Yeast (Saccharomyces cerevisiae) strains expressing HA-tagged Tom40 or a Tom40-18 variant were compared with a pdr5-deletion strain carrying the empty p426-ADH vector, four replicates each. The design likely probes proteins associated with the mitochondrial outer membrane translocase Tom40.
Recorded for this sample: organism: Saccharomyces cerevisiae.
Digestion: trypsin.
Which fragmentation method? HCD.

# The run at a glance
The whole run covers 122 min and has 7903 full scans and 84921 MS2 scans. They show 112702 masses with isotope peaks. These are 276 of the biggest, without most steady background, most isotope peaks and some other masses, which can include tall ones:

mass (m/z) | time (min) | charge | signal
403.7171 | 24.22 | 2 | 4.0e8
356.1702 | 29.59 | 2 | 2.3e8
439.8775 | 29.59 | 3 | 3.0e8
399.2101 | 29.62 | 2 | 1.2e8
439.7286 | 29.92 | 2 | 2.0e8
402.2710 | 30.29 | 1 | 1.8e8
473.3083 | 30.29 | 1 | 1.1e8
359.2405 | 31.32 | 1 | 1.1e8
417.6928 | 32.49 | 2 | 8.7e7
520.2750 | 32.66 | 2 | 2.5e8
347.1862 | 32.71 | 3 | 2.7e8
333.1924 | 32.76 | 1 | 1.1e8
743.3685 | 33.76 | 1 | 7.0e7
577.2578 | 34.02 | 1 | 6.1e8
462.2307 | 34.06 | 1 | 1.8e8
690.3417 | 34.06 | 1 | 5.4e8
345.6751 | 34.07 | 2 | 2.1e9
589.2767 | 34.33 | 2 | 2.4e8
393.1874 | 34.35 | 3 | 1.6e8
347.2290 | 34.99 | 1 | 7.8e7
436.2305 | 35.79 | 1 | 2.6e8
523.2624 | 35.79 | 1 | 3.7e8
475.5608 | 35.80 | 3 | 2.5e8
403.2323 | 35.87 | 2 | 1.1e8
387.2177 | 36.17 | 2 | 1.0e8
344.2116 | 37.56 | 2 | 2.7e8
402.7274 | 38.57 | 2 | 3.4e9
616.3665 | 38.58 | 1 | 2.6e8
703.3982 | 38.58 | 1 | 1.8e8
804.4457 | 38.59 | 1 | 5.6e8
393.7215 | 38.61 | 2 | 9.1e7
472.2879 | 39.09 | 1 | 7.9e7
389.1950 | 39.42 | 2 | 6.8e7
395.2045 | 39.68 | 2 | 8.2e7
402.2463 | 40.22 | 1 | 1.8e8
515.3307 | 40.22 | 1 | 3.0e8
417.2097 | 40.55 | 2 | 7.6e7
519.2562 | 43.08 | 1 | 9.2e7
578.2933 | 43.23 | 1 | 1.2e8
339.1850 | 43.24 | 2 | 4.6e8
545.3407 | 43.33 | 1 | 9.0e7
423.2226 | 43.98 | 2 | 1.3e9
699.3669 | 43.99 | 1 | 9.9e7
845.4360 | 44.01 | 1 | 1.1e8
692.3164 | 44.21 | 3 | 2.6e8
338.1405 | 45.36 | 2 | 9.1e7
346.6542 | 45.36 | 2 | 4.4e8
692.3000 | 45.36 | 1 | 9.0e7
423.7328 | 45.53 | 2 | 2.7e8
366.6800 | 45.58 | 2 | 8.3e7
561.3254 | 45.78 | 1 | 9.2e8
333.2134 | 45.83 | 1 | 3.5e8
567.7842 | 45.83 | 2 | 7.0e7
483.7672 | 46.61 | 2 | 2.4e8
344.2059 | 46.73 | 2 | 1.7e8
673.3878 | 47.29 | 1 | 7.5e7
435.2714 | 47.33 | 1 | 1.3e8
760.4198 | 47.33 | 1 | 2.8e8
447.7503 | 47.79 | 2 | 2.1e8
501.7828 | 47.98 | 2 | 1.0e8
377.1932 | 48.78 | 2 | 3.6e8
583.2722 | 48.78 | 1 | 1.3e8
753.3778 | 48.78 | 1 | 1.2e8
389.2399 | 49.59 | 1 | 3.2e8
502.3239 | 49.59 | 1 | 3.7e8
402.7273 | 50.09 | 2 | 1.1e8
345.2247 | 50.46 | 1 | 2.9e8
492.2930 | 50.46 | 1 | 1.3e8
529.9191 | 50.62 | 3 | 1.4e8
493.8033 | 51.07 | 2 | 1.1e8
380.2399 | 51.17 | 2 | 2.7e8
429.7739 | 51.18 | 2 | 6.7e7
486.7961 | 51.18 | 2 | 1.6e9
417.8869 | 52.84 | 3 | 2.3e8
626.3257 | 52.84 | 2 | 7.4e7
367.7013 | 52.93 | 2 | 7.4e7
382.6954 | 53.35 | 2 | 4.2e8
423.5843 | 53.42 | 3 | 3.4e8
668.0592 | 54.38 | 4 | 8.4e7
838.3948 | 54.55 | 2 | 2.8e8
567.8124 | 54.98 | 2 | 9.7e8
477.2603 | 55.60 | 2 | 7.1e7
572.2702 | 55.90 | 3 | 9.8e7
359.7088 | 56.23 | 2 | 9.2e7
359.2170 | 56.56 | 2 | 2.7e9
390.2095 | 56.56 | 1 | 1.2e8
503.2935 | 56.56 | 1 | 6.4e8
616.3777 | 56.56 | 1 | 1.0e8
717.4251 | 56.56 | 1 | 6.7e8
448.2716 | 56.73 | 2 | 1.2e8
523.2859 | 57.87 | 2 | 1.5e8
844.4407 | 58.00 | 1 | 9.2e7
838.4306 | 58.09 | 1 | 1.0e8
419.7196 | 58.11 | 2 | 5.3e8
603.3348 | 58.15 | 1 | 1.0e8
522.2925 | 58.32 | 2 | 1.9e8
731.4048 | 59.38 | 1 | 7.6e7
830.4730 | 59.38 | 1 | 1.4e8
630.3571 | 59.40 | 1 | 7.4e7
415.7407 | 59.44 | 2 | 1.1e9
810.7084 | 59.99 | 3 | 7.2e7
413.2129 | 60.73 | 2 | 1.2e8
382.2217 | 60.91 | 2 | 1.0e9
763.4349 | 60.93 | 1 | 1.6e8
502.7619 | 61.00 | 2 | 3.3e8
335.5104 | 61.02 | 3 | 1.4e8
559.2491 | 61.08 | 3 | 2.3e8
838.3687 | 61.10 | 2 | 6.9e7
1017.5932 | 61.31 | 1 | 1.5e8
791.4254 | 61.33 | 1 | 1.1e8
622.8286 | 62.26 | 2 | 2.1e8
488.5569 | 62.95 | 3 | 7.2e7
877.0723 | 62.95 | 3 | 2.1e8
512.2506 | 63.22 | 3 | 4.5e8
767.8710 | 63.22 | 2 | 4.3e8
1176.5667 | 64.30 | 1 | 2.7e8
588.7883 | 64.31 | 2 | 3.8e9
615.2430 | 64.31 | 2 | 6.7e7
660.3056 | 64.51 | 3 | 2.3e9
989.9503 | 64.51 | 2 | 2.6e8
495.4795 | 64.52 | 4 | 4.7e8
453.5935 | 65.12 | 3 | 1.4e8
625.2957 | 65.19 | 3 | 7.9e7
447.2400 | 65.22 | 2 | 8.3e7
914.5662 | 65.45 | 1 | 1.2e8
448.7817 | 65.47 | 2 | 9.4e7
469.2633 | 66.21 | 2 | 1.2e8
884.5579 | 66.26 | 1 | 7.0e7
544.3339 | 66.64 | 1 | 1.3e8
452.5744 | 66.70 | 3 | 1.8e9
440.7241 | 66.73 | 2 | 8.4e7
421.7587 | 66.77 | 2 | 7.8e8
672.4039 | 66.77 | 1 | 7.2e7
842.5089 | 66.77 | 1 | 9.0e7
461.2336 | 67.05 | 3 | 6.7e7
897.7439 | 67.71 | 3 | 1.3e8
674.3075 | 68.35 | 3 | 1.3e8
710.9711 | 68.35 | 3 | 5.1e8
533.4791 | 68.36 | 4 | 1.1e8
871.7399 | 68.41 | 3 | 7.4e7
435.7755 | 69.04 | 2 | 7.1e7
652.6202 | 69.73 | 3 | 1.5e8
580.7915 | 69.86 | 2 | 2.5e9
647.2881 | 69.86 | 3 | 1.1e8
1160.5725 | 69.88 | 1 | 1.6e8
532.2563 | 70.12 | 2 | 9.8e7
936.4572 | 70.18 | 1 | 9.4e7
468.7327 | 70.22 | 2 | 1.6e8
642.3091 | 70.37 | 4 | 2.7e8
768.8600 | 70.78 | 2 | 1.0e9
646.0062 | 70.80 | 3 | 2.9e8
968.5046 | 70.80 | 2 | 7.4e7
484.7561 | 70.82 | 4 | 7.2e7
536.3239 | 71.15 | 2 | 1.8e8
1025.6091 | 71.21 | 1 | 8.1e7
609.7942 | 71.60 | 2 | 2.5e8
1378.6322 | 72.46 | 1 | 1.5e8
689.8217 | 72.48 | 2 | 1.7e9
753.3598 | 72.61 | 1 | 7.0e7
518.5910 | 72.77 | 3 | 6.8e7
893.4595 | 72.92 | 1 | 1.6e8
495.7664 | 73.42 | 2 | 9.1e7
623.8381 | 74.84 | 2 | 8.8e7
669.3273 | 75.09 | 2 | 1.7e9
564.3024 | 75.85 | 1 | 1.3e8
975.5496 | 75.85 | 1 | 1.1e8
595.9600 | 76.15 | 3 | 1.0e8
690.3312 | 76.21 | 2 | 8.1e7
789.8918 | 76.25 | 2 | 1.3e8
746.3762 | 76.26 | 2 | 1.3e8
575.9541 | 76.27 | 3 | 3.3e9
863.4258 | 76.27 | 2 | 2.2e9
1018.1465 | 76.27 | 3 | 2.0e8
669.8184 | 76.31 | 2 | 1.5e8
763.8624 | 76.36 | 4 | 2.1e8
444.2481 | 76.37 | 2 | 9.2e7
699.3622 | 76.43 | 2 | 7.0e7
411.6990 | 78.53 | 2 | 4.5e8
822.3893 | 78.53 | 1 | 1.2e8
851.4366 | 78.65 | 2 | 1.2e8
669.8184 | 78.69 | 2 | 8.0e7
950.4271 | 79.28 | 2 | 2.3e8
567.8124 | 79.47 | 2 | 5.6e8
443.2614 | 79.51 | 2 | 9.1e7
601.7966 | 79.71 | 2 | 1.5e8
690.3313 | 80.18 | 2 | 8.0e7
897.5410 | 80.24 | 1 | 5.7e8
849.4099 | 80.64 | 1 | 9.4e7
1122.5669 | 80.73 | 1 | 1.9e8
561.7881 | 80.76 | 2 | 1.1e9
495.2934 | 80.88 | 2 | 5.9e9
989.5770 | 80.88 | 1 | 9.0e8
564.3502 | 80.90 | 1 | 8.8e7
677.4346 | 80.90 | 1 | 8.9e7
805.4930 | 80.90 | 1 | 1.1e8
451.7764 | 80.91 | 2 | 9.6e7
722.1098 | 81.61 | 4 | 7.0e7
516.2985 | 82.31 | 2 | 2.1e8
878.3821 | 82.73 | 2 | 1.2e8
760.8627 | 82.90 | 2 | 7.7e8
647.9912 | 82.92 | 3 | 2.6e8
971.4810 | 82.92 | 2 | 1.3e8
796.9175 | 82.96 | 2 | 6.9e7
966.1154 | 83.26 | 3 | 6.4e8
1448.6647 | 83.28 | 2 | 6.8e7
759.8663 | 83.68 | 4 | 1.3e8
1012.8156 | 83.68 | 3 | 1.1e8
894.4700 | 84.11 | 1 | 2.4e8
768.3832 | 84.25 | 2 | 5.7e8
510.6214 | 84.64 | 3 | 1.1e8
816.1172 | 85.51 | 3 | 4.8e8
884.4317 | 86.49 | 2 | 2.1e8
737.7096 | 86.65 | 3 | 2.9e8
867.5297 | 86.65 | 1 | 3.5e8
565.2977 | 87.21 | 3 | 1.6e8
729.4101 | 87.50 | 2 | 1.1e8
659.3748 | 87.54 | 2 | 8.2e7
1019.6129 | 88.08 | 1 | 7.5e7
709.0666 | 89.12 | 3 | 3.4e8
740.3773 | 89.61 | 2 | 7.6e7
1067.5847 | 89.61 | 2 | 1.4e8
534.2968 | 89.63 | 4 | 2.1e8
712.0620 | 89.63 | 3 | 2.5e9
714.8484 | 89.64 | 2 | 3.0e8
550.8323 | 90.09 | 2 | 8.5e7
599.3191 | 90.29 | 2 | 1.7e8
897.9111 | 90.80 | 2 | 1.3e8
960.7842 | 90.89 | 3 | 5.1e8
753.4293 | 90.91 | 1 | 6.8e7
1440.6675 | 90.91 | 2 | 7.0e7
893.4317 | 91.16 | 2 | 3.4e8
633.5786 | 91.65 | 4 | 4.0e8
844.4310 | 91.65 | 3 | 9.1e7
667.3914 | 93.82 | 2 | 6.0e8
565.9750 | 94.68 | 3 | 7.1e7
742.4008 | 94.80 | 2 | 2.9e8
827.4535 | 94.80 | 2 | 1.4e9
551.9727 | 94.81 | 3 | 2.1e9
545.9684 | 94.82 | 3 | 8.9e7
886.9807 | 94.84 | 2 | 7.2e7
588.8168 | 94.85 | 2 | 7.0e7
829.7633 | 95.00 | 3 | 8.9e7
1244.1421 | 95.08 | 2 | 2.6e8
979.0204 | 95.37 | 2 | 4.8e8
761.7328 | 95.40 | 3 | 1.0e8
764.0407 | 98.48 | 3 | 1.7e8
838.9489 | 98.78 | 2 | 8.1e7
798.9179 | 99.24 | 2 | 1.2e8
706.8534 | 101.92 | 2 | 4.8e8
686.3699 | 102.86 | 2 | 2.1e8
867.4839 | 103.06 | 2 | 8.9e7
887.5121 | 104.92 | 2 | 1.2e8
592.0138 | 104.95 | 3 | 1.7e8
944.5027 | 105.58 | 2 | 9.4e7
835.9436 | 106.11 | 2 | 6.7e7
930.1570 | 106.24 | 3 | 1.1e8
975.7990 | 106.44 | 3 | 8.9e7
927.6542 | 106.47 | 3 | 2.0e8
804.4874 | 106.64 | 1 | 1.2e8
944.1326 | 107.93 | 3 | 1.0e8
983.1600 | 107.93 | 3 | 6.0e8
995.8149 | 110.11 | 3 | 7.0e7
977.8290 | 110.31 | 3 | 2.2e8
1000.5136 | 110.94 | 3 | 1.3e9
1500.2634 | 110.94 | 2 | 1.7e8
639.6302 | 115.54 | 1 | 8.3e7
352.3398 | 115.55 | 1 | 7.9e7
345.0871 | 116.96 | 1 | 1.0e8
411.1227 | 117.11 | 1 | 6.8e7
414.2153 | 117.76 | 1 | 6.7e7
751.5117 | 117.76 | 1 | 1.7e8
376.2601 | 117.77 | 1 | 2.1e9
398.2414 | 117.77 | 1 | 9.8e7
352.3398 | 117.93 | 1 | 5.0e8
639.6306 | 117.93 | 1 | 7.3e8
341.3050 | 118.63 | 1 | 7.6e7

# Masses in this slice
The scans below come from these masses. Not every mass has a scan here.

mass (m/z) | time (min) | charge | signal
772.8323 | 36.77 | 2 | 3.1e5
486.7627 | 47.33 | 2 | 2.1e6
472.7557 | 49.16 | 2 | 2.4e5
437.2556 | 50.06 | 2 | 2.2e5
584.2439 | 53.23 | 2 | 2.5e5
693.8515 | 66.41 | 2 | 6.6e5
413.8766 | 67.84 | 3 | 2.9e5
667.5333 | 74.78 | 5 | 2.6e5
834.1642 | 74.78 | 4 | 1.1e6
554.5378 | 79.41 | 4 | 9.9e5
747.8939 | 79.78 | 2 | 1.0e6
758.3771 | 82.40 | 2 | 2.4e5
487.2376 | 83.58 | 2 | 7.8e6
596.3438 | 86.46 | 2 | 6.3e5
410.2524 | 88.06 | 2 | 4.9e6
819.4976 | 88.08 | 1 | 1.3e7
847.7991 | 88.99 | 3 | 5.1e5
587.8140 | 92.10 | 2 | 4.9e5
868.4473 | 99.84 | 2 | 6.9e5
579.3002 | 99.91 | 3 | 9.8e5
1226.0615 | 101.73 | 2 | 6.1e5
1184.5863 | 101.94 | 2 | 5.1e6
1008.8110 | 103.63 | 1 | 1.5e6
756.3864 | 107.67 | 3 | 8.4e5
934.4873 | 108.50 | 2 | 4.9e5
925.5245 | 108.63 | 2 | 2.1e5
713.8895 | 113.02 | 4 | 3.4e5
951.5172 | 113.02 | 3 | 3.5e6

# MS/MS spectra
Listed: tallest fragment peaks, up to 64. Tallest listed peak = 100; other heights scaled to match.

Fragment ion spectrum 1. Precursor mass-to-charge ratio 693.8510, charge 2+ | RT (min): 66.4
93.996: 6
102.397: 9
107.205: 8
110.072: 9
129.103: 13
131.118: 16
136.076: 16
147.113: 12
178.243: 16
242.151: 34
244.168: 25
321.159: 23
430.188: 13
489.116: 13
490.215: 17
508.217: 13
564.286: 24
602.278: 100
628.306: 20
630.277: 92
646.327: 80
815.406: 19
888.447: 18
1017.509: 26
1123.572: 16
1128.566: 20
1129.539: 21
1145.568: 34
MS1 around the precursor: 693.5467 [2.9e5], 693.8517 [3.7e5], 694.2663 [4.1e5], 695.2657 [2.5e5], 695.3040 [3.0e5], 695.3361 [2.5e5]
Fragment ions:
129.10,y(1)-H2O+
147.11,y(1)+
242.15,b(2)+
321.16,y(2)+
628.31,y(5)-H2O+
646.33,y(5)+
888.45,y(7)+
1017.51,y(8)+
1145.57,y(9)+
Candidates, best first:
- LQQELEPEVC[+71.0371]K | 0.90

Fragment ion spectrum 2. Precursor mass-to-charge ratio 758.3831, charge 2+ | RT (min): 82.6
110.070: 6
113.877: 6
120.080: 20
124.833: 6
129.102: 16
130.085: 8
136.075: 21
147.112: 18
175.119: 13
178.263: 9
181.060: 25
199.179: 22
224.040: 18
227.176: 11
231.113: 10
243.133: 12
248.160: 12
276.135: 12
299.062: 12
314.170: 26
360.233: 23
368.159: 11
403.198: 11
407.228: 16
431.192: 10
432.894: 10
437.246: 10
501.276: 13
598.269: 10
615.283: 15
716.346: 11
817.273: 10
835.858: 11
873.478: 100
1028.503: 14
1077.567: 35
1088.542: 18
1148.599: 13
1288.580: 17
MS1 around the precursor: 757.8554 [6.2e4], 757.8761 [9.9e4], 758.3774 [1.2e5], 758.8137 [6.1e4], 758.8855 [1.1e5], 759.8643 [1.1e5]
Fragment ions:
120.08,immonium F
136.08,immonium Y
175.12,y(1)+
276.14,GFA internal
360.23,y(3)+
368.16,b(3)+
437.25,y(8)++
873.48,y(8)+
1077.57,y(10)+
1148.60,y(11)+
Candidates, best first:
- YGFAGFPVTTDGKR | 0.90

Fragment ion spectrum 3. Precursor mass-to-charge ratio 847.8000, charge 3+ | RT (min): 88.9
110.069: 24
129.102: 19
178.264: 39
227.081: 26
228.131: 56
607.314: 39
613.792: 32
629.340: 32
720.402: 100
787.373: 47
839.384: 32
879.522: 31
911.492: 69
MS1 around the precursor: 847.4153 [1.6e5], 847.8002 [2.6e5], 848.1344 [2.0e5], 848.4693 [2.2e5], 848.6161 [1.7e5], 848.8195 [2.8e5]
Fragment ions:
110.07,immonium H
129.10,y(1)-H2O+
228.13,b(2)+
607.31,b(5)+
629.34,b(11)++
720.40,b(6)+
911.49,y(16)++
Candidates, best first:
- NIIHELPPTNQVLSLHTM[Oxidation]LLNK | 0.60

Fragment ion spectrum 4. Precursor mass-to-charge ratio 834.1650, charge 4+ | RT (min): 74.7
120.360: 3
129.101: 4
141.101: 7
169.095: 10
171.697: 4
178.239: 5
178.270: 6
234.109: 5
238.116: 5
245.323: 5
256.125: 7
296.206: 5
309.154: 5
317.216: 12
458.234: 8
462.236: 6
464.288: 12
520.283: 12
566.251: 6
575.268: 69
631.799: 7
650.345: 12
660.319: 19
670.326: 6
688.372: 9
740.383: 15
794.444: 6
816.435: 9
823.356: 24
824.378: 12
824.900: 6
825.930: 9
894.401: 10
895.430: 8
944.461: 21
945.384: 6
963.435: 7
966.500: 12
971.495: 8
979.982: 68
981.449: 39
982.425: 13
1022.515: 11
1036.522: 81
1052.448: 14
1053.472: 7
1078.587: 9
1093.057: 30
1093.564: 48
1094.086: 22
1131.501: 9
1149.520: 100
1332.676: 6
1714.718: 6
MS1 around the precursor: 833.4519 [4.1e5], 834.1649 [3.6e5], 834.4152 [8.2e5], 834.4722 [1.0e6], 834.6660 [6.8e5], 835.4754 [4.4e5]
Fragment ions:
129.10,y(1)-H2O+
458.23,y(4)+
566.25,y(11)-H2O++
575.27,y(11)++
631.80,y(12)++
740.38,b(8)+
823.36,y(7)+
894.40,y(8)+
944.46,b(19)++
963.44,y(9)-H2O+
979.98,b(20)++
1036.52,b(21)++
1052.45,y(10)+
1078.59,b(11)+
1093.06,b(22)++
1093.56,b(22)++ 13C
1131.50,y(11)-H2O+
1149.52,y(11)+
Candidates, best first:
- KASAPGEVPQIAVSNHGDEAIIPASAYSDSSHK | 0.90

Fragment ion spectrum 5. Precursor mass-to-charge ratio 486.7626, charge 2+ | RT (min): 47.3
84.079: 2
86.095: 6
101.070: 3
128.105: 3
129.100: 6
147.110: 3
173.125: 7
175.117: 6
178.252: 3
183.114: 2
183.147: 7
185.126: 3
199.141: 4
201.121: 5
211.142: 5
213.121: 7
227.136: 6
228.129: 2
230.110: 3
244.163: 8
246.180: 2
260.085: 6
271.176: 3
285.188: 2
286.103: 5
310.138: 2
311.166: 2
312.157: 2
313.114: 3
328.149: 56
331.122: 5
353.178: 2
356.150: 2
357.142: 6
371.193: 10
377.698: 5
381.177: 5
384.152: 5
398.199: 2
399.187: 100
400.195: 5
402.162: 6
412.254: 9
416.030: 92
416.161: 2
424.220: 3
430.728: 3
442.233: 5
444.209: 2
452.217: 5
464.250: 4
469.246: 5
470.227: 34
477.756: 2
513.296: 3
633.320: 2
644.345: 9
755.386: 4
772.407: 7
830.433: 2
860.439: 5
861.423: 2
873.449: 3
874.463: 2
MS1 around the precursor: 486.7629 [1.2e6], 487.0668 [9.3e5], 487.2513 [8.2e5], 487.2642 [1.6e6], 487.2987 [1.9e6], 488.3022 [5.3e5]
Fragment ions:
84.08,immonium K-NH3
101.07,immonium Q
129.10,y(1)-H2O+
147.11,y(1)+
173.13,a(2)+
183.11,b(2)-H2O+
201.12,b(2)+
227.14,y(2)-NH3+
244.16,y(2)+
311.17,b(3)-H2O+
312.16,b(3)-NH3+
377.70,y(7)-H2O++
412.25,y(4)+
477.76,prec-H2O++
513.30,y(5)+
644.35,y(6)+
755.39,y(7)-NH3+
772.41,y(7)+
873.45,y(8)+
Candidates, best first:
- VTQMTPAPK | 0.90

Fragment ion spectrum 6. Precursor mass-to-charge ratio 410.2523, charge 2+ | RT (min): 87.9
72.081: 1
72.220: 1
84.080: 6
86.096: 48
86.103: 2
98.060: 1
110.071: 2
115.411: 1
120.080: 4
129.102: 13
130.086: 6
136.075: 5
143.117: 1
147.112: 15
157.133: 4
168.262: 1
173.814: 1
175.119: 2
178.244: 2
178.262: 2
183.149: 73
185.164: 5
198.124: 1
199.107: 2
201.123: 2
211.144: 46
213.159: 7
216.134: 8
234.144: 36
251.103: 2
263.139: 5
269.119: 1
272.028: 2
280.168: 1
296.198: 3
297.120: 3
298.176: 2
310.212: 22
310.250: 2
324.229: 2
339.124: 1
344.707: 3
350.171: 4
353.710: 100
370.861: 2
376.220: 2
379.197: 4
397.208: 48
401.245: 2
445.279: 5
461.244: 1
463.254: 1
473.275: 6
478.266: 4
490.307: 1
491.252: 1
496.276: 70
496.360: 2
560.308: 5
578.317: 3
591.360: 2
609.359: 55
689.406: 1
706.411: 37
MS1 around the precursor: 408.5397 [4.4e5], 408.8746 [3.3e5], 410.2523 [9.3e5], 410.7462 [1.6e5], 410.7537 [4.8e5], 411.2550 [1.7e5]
Fragment ions:
72.08,immonium V
84.08,immonium K-NH3
86.10,immonium L/I
129.10,y(1)-H2O+
130.09,y(1)-NH3+
136.08,immonium Y
147.11,y(1)+
183.15,a(2)+
185.16,IV-CO internal
211.14,b(2)+
213.16,IV internal
216.13,y(2)-H2O+
234.14,y(2)+
251.10,YS internal
263.14,VY internal
310.21,PIV internal
324.23,b(3)+
344.71,y(6)-H2O++
350.17,VYS internal
353.71,y(6)++
376.22,IVY internal
379.20,y(3)-H2O+
397.21,y(3)+
401.25,prec-H2O++
463.25,IVYS internal
473.28,PIVY internal
478.27,y(4)-H2O+
496.28,y(4)+
560.31,PIVYS internal
609.36,y(5)+
706.41,y(6)+
Candidates, best first:
- LPIVYSK | 0.99

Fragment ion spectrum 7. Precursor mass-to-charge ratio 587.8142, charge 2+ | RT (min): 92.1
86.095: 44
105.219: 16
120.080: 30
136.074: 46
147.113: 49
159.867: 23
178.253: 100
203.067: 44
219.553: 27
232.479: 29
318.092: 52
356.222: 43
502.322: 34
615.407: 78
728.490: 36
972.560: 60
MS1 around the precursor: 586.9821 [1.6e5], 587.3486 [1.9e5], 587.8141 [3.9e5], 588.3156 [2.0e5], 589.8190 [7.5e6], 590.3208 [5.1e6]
Fragment ions:
86.10,immonium L/I
147.11,y(1)+
203.07,b(2)+
318.09,b(3)+
502.32,y(4)+
615.41,y(5)+
728.49,y(6)+
972.56,y(8)+
Candidates, best first:
- SDDEIIEIIK | 0.99

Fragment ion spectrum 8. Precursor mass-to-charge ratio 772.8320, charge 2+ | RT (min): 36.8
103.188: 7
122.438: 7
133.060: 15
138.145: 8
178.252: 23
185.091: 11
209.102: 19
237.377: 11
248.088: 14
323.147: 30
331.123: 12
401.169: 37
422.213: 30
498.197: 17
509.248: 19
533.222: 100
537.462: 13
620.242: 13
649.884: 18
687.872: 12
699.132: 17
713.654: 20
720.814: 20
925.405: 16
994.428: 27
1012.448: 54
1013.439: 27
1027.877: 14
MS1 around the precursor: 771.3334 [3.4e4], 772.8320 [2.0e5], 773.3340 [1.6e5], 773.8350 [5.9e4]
Fragment ions:
133.06,y(1)+
185.09,SP internal
209.10,b(2)+
248.09,y(2)+
323.15,b(3)+
331.12,y(3)-H2O+
401.17,PSTD internal
422.21,b(4)+
509.25,b(5)+
533.22,y(5)+
620.24,y(6)+
925.41,b(9)+
994.43,b(10)-H2O+
1012.45,b(10)+
Candidates, best first:
- AHNVSTSNNSPSTDN | 0.99

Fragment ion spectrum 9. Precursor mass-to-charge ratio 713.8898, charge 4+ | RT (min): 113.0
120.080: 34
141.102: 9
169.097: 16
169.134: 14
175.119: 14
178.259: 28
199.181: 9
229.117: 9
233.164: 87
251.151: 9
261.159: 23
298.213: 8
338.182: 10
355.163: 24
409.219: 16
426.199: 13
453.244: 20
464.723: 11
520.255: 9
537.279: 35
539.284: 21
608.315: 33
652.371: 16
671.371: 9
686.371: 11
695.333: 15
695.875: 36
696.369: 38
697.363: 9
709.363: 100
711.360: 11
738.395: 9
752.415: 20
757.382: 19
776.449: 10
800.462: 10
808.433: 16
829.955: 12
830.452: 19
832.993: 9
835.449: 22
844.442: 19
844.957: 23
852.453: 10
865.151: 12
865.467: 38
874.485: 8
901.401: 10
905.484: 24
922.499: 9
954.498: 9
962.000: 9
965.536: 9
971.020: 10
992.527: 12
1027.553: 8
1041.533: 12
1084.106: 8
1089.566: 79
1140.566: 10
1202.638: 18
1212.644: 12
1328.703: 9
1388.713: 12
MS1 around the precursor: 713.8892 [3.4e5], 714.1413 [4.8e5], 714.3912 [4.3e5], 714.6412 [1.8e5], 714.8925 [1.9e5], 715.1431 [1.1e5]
Fragment ions:
120.08,immonium F
141.10,PA-CO internal
169.10,PA internal
175.12,y(1)+
233.16,a(2)+
251.15,LH internal
261.16,b(2)+
298.21,ALL internal
338.18,y(2)+
355.16,PAAD internal
409.22,y(3)+
426.20,PAADA internal
453.24,y(8)++
520.26,y(4)-NH3+
537.28,y(4)+
539.28,PAADAL internal
608.32,y(5)+
709.36,y(6)+
808.43,y(7)+
905.48,y(8)+
962.00,y(17)-H2O++
965.54,b(18)-H2O++
971.02,y(17)++
992.53,y(9)+
1027.55,y(18)++
1084.11,y(19)++
1089.57,y(10)+
1202.64,y(11)+
1212.64,y(22)++
Candidates, best first:
- FLPAADALLEM[Oxidation]IVLHLPSPVTAQAYR | 0.99

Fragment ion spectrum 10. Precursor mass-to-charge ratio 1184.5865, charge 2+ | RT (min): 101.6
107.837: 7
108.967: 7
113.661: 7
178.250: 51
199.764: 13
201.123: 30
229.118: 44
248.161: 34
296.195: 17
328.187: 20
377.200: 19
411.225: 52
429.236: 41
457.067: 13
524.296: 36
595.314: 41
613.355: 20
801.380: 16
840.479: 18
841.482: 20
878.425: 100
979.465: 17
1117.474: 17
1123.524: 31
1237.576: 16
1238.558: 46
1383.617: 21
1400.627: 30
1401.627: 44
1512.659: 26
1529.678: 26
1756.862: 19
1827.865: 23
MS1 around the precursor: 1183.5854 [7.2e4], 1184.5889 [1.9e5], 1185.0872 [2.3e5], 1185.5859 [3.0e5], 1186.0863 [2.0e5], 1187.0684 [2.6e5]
Fragment ions:
201.12,a(2)+
229.12,b(2)+
248.16,y(2)+
328.19,b(3)+
377.20,y(3)+
411.23,b(4)-H2O+
429.24,b(4)+
595.31,y(5)+
613.36,b(6)+
840.48,b(8)+
878.43,y(8)+
979.47,y(9)+
1123.52,y(11)+
1237.58,y(12)+
1383.62,y(13)-NH3+
1400.63,y(13)+
1401.63,y(13)+ 13C
1756.86,b(17)-NH3+
1827.87,b(18)-NH3+
Candidates, best first:
- DIVTLANLQYNGSTPADAFETK | 0.99

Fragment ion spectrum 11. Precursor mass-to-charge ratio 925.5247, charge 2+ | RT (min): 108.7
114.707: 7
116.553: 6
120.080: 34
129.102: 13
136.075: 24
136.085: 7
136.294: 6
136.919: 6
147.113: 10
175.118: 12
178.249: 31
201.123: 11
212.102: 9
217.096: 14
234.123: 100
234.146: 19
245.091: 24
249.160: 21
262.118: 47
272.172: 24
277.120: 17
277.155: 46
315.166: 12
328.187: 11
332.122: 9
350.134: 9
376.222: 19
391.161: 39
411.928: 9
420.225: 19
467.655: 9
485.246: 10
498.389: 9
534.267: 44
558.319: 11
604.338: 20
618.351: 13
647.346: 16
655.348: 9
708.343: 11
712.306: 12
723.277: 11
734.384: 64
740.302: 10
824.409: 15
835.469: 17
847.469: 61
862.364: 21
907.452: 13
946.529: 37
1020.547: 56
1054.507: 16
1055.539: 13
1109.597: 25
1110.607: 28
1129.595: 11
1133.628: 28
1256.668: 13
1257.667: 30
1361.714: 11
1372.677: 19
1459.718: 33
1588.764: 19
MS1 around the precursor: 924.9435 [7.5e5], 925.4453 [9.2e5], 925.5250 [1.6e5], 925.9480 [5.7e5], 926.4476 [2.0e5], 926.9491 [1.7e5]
Fragment ions:
120.08,immonium F
129.10,y(1)-H2O+
136.08,immonium Y
147.11,y(1)+
249.16,a(2)+
277.16,b(2)+
328.19,VLD internal
376.22,b(3)+
558.32,y(11)-H2O++
604.34,b(5)+
835.47,y(8)+
1020.55,y(10)+
1133.63,y(11)+
Candidates, best first:
- YLVLDILGQGTFGQVVK | 0.90
Looks chimeric with: NFESDFYVLSINWSK [z=2] - y(2)+ 234.15, b(2)+ 262.12, b(3)+ 391.16, y(3)+ 420.23, y(4)+ 534.27, y(6)+ 734.38, y(7)+ 847.47, y(9)+ 1109.60, y(10)+ 1256.67

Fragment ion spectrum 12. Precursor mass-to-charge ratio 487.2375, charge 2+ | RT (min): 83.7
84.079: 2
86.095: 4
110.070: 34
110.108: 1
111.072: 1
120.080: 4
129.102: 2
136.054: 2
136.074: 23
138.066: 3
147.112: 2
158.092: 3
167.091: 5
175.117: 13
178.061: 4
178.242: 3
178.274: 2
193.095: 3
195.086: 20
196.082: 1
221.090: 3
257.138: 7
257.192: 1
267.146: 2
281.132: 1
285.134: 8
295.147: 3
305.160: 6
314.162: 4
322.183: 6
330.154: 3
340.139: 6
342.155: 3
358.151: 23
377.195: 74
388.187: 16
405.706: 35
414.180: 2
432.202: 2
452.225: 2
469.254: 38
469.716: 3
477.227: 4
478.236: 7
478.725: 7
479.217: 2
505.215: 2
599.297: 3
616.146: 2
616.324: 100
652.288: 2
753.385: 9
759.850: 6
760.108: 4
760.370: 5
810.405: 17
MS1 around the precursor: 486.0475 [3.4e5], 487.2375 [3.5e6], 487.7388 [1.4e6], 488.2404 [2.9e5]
Fragment ions:
110.07,immonium H
111.07,immonium H 13C
120.08,immonium F
136.07,immonium Y
158.09,y(1)-NH3+
167.09,GH-CO internal
175.12,y(1)+
193.10,a(2)+
195.09,GH internal
221.09,b(2)+
257.14,HF-CO internal
285.13,HF internal
295.15,FF internal
305.16,y(2)-NH3+
322.18,y(2)+
330.15,a(3)+
340.14,b(3)-H2O+
342.16,GHF internal
358.15,b(3)+
377.20,y(5)++
405.71,y(6)++
432.20,HFF internal
452.23,y(3)-NH3+
469.25,y(3)+
477.23,a(4)+
478.24,prec-H2O++
478.73,prec-NH3++
505.22,b(4)+
599.30,y(4)-NH3+
616.32,y(4)+
652.29,b(5)+
753.39,y(5)+
810.41,y(6)+
Candidates, best first:
- YGHFFFR | 0.99

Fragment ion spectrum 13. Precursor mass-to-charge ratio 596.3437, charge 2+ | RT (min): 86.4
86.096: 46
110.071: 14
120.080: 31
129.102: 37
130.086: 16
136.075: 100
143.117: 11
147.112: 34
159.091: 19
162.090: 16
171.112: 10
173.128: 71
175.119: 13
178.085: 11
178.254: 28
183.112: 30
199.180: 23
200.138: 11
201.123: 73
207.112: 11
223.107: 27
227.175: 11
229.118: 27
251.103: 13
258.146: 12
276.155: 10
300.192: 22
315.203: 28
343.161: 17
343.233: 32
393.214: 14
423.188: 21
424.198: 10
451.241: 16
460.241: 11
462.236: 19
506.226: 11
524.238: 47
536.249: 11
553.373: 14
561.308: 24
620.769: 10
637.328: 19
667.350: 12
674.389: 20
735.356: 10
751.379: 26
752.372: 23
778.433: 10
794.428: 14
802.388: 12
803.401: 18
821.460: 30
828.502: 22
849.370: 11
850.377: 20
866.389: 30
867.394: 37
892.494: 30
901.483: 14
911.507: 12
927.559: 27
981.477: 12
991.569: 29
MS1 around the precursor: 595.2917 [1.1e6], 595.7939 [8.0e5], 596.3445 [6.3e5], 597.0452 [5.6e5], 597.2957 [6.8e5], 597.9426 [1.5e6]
Fragment ions:
86.10,immonium L/I
120.08,immonium F
129.10,y(1)-H2O+
130.09,y(1)-NH3+
147.11,y(1)+
173.13,a(2)+
183.11,b(2)-H2O+
200.14,y(2)-H2O+
201.12,b(2)+
300.19,b(3)+
315.20,y(3)+
462.24,y(4)+
561.31,y(5)+
674.39,y(6)+
821.46,y(7)+
828.50,y(8)-CH4SO+
892.49,y(8)+
927.56,y(9)-CH4SO+
991.57,y(9)+
Candidates, best first:
- TVVAFIVM[Oxidation]PAK | 0.99

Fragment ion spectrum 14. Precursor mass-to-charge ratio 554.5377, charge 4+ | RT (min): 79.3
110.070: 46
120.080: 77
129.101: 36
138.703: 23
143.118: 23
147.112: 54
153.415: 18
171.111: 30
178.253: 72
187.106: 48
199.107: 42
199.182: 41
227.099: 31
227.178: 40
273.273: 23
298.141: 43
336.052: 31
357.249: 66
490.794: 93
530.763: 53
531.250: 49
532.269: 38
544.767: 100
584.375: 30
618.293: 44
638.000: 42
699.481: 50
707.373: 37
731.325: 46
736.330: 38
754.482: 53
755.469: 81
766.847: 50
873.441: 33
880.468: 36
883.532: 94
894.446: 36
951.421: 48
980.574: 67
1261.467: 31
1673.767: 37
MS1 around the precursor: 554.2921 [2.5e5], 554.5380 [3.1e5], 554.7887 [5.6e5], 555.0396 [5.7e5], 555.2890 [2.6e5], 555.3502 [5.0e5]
Fragment ions:
110.07,immonium H
120.08,immonium F
129.10,y(1)-H2O+
147.11,y(1)+
298.14,PEA internal
357.25,y(3)+
490.79,y(9)++
584.38,y(5)+
618.29,b(10)++
731.33,b(12)++
754.48,y(7)+
766.85,b(13)++
883.53,y(8)+
951.42,b(8)+
980.57,y(9)+
Candidates, best first:
- PSHHYEISHFPEAVNIPIK | 0.90

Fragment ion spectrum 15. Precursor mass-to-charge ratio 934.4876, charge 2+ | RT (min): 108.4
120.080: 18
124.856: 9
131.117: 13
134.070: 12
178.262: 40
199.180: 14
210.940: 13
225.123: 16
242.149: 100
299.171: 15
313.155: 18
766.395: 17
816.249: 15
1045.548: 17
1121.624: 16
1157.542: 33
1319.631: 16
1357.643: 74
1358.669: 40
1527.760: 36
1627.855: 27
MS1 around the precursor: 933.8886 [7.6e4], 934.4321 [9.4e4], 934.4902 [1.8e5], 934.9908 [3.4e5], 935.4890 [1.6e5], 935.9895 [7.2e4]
Fragment ions:
120.08,immonium F
225.12,b(2)-NH3+
242.15,b(2)+
766.40,y(6)+
1157.54,y(9)+
1357.64,y(11)+
1527.76,y(13)+
Candidates, best first:
- LQVGITVDEFYDDILK | 0.90

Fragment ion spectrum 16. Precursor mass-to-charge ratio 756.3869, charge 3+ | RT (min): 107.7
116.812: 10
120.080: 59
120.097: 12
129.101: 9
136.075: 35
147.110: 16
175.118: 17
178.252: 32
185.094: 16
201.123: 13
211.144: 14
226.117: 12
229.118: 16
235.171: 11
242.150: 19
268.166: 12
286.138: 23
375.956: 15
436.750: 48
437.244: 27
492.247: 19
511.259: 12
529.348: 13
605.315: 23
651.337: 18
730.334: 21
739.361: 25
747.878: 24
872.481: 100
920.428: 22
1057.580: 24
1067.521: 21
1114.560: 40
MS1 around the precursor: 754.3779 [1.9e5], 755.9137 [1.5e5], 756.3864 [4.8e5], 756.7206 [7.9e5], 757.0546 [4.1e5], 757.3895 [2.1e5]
Fragment ions:
120.08,immonium F
136.08,immonium Y
175.12,y(1)+
201.12,a(2)+
229.12,b(2)+
268.17,PGI internal
436.75,y(8)++
492.25,y(4)+
605.32,y(5)+
872.48,y(8)+
1067.52,b(9)-H2O+
Candidates, best first:
- IDDLEKIEEYFPGILDTTR | 0.90

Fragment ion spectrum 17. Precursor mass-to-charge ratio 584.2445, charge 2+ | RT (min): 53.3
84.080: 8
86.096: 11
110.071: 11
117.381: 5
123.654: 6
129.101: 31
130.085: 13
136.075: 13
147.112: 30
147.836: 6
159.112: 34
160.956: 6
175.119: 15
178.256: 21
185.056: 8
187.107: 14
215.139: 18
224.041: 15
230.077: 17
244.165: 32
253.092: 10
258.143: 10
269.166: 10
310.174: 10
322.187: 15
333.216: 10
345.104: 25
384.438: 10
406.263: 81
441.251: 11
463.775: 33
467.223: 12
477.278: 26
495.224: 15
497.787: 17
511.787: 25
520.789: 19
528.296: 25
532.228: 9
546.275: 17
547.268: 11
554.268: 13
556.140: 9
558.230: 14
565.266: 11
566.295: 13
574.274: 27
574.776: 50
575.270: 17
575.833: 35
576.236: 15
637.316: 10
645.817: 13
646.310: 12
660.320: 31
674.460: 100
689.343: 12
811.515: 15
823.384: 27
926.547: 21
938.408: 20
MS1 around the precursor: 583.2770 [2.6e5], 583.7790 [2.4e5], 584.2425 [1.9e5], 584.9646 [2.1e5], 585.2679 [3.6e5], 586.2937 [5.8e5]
Fragment ions:
110.07,immonium H
136.08,immonium Y
175.12,y(1)+
230.08,b(2)+
322.19,y(2)+
345.10,b(3)+
546.28,y(4)+
660.32,y(5)+
823.38,y(6)+
938.41,y(7)+
Candidates, best first:
- DNDYNSHFR | 0.99

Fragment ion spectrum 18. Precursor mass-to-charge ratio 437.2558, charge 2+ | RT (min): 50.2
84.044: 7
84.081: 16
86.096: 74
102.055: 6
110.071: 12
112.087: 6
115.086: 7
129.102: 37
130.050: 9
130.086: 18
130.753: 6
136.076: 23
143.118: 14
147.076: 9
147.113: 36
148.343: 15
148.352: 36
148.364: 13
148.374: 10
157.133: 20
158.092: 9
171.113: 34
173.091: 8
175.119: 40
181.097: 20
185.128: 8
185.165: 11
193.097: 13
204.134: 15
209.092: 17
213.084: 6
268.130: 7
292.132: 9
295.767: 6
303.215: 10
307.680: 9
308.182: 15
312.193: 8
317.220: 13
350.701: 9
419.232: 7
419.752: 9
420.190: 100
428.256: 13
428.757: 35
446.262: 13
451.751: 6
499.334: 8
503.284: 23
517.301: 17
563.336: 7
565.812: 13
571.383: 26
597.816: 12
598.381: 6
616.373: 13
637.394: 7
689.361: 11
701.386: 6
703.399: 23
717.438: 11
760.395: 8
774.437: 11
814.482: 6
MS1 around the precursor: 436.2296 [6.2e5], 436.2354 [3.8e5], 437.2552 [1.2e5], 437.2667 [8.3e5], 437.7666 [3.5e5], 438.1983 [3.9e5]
Fragment ions:
84.08,immonium K-NH3
86.10,immonium L/I
129.10,y(1)-H2O+
130.09,y(1)-NH3+
143.12,a(2)+
147.11,y(1)+
171.11,b(2)+
428.26,b(5)+
446.26,y(4)+
503.28,y(5)+
616.37,y(6)+
703.40,y(7)+
774.44,y(8)+
Candidates, best first:
- VASIGPTTK | 0.99

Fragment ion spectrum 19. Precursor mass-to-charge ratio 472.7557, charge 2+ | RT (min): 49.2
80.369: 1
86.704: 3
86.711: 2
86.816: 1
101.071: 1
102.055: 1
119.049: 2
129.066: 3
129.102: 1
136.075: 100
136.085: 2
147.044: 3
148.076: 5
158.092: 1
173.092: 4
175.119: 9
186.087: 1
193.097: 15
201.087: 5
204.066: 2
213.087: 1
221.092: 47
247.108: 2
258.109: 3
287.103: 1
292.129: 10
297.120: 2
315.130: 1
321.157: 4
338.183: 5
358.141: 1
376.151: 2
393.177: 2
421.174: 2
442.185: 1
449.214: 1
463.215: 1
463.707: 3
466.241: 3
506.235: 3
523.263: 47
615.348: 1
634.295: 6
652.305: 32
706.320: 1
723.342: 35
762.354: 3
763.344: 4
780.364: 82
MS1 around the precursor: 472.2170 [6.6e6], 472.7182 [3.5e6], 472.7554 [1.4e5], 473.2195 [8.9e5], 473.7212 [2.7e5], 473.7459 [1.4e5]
Fragment ions:
102.06,a(1)+
129.10,y(1)-H2O+
213.09,b(2)-H2O+
615.35,y(6)+
Candidates, best first:
- [Acetyl]-STVVSANPK | 0.25

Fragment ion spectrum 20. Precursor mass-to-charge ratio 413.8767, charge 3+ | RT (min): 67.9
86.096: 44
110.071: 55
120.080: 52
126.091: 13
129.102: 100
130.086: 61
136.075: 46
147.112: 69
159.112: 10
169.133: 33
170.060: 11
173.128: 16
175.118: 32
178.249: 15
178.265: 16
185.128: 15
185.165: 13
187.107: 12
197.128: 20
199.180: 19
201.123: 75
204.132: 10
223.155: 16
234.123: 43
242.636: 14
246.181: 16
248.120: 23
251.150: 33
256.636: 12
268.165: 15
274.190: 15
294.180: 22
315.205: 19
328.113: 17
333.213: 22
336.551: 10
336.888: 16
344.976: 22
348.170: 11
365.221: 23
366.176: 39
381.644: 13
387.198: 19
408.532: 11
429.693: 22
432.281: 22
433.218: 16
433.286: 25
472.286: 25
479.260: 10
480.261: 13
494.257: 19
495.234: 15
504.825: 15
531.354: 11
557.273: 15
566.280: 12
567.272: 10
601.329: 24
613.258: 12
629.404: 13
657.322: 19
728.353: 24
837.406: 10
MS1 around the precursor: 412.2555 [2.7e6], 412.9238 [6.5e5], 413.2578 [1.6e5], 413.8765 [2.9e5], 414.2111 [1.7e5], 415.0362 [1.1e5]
Fragment ions:
110.07,immonium H
120.08,immonium F
126.09,immonium K(ac)-NH3
129.10,y(1)-H2O+
130.09,y(1)-NH3+
136.08,immonium Y
147.11,y(1)+
248.12,b(4)-NH3++
256.64,b(4)++
294.18,y(2)+
365.22,y(3)+
429.69,b(7)-NH3++
433.22,y(7)++
494.26,y(4)+
495.23,b(4)-NH3+
566.28,b(5)-NH3+
657.32,y(5)+
728.35,y(6)+
Candidates, best first:
- K[Acetyl]FGHAYEAFK | 0.55
- [Acetyl]-KFGHAYEAFK | 0.25
The doubt is over which residue is modified.

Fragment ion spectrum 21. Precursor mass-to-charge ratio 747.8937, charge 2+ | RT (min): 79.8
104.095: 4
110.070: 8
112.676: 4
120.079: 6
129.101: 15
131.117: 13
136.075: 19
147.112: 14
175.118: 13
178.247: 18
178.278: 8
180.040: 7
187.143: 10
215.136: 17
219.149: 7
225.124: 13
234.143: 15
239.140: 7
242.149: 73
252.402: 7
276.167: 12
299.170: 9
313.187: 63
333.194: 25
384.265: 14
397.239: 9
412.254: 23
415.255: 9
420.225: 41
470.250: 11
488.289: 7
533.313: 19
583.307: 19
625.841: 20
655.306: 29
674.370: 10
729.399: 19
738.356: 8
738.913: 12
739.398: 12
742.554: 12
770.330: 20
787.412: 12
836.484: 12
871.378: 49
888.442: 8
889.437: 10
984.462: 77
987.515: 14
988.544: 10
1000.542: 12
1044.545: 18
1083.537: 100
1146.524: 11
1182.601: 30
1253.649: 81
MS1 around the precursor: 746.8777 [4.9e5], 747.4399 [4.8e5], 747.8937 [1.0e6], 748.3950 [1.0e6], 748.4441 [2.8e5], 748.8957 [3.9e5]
Fragment ions:
136.08,immonium Y
175.12,y(1)+
225.12,b(2)-NH3+
242.15,b(2)+
276.17,y(2)+
299.17,QAV internal
313.19,b(3)+
412.25,b(4)+
655.31,y(5)+
770.33,y(6)+
871.38,y(7)+
984.46,y(8)+
1083.54,y(9)+
1182.60,y(10)+
1253.65,y(11)+
Candidates, best first:
- LQAVVLTDSYETR | 0.99

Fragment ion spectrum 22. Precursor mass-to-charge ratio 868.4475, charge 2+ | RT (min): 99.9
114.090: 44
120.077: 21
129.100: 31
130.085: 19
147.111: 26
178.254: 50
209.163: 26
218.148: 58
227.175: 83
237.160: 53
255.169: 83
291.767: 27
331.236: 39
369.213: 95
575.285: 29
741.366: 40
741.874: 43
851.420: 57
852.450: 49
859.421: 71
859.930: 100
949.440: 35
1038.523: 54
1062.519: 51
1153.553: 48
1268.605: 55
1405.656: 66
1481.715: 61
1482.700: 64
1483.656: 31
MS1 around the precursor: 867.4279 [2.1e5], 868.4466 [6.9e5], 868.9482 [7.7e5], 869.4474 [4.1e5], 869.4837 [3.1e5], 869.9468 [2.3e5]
Fragment ions:
114.09,a(1)+
129.10,y(1)-H2O+
130.09,y(1)-NH3+
147.11,y(1)+
218.15,y(2)+
227.18,a(2)+
237.16,b(2)-H2O+
255.17,b(2)+
331.24,y(3)+
369.21,b(3)+
741.37,y(13)++
741.87,y(13)++ 13C
859.93,prec-NH3++
949.44,b(8)+
1062.52,b(9)+
1268.61,y(11)+
1405.66,b(12)+
1481.72,y(13)+
Candidates, best first:
- [Acetyl]-VLNVDDHNLVEDLAK | 0.85

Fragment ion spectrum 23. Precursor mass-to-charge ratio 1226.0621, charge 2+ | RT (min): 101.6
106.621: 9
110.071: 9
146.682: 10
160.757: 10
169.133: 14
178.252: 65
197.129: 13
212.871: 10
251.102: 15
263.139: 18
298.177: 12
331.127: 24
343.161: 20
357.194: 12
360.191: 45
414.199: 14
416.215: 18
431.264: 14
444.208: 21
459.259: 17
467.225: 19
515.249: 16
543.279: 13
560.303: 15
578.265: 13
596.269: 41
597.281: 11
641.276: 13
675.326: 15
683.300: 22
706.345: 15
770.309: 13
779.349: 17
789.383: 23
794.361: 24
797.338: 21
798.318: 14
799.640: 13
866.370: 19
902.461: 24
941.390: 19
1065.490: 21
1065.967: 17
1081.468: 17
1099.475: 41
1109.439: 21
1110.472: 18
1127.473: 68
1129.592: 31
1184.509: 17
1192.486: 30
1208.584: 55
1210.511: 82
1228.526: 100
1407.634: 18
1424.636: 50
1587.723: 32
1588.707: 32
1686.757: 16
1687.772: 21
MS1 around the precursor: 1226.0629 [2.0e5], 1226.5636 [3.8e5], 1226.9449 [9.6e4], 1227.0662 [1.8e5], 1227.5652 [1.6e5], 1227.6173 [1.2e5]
Fragment ions:
110.07,immonium H
169.13,PV-CO internal
197.13,PV internal
251.10,y(2)+
263.14,VY internal
298.18,TPV internal
331.13,ESN internal
343.16,DNL internal
360.19,PVY internal
414.20,DNLA internal
444.21,TDNL internal
459.26,PVYV internal
467.23,b(4)+
560.30,PVYVT internal
578.27,b(5)-H2O+
596.27,b(5)+
683.30,b(6)+
794.36,b(14)++
797.34,b(7)+
866.37,b(8)-H2O+
941.39,b(9)+
1065.49,b(19)++
1099.48,a(10)+
1127.47,b(10)+
1210.51,b(11)-H2O+
1228.53,b(11)+
1407.63,b(13)-NH3+
1424.64,b(13)+
1587.72,b(14)+
1686.76,b(15)+
1687.77,b(15)+ 13C
Candidates, best first:
- ETVHESNSGWTPVYVTDNLATM | 0.99

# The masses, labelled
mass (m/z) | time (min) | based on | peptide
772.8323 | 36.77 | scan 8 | AHNVSTSNNSPSTDN
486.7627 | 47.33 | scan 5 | VTQMTPAPK
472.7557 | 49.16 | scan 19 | [Acetyl]-STVVSANPK (only a guess)
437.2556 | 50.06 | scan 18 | VASIGPTTK
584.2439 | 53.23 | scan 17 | DNDYNSHFR
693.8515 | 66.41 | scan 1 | LQQELEPEVC[+71.0371]K
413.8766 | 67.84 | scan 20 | K[Acetyl]FGHAYEAFK (uncertain)
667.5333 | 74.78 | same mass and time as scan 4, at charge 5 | KASAPGEVPQIAVSNHGDEAIIPASAYSDSSHK
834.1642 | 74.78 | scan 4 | KASAPGEVPQIAVSNHGDEAIIPASAYSDSSHK
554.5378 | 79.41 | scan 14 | PSHHYEISHFPEAVNIPIK
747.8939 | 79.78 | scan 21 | LQAVVLTDSYETR
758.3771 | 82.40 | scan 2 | YGFAGFPVTTDGKR
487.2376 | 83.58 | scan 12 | YGHFFFR
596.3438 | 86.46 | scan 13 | TVVAFIVM[Oxidation]PAK
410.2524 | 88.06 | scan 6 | LPIVYSK
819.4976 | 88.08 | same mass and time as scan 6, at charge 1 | LPIVYSK
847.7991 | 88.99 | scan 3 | NIIHELPPTNQVLSLHTM[Oxidation]LLNK (uncertain)
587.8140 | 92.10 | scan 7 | SDDEIIEIIK
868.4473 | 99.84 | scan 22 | [Acetyl]-VLNVDDHNLVEDLAK
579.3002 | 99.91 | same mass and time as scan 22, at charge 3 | [Acetyl]-VLNVDDHNLVEDLAK
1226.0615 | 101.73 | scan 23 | ETVHESNSGWTPVYVTDNLATM
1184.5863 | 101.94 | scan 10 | DIVTLANLQYNGSTPADAFETK
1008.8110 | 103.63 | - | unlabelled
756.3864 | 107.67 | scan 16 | IDDLEKIEEYFPGILDTTR
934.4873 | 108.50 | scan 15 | LQVGITVDEFYDDILK
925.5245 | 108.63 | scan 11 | YLVLDILGQGTFGQVVK
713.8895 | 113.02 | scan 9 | FLPAADALLEM[Oxidation]IVLHLPSPVTAQAYR
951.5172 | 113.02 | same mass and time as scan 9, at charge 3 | FLPAADALLEM[Oxidation]IVLHLPSPVTAQAYR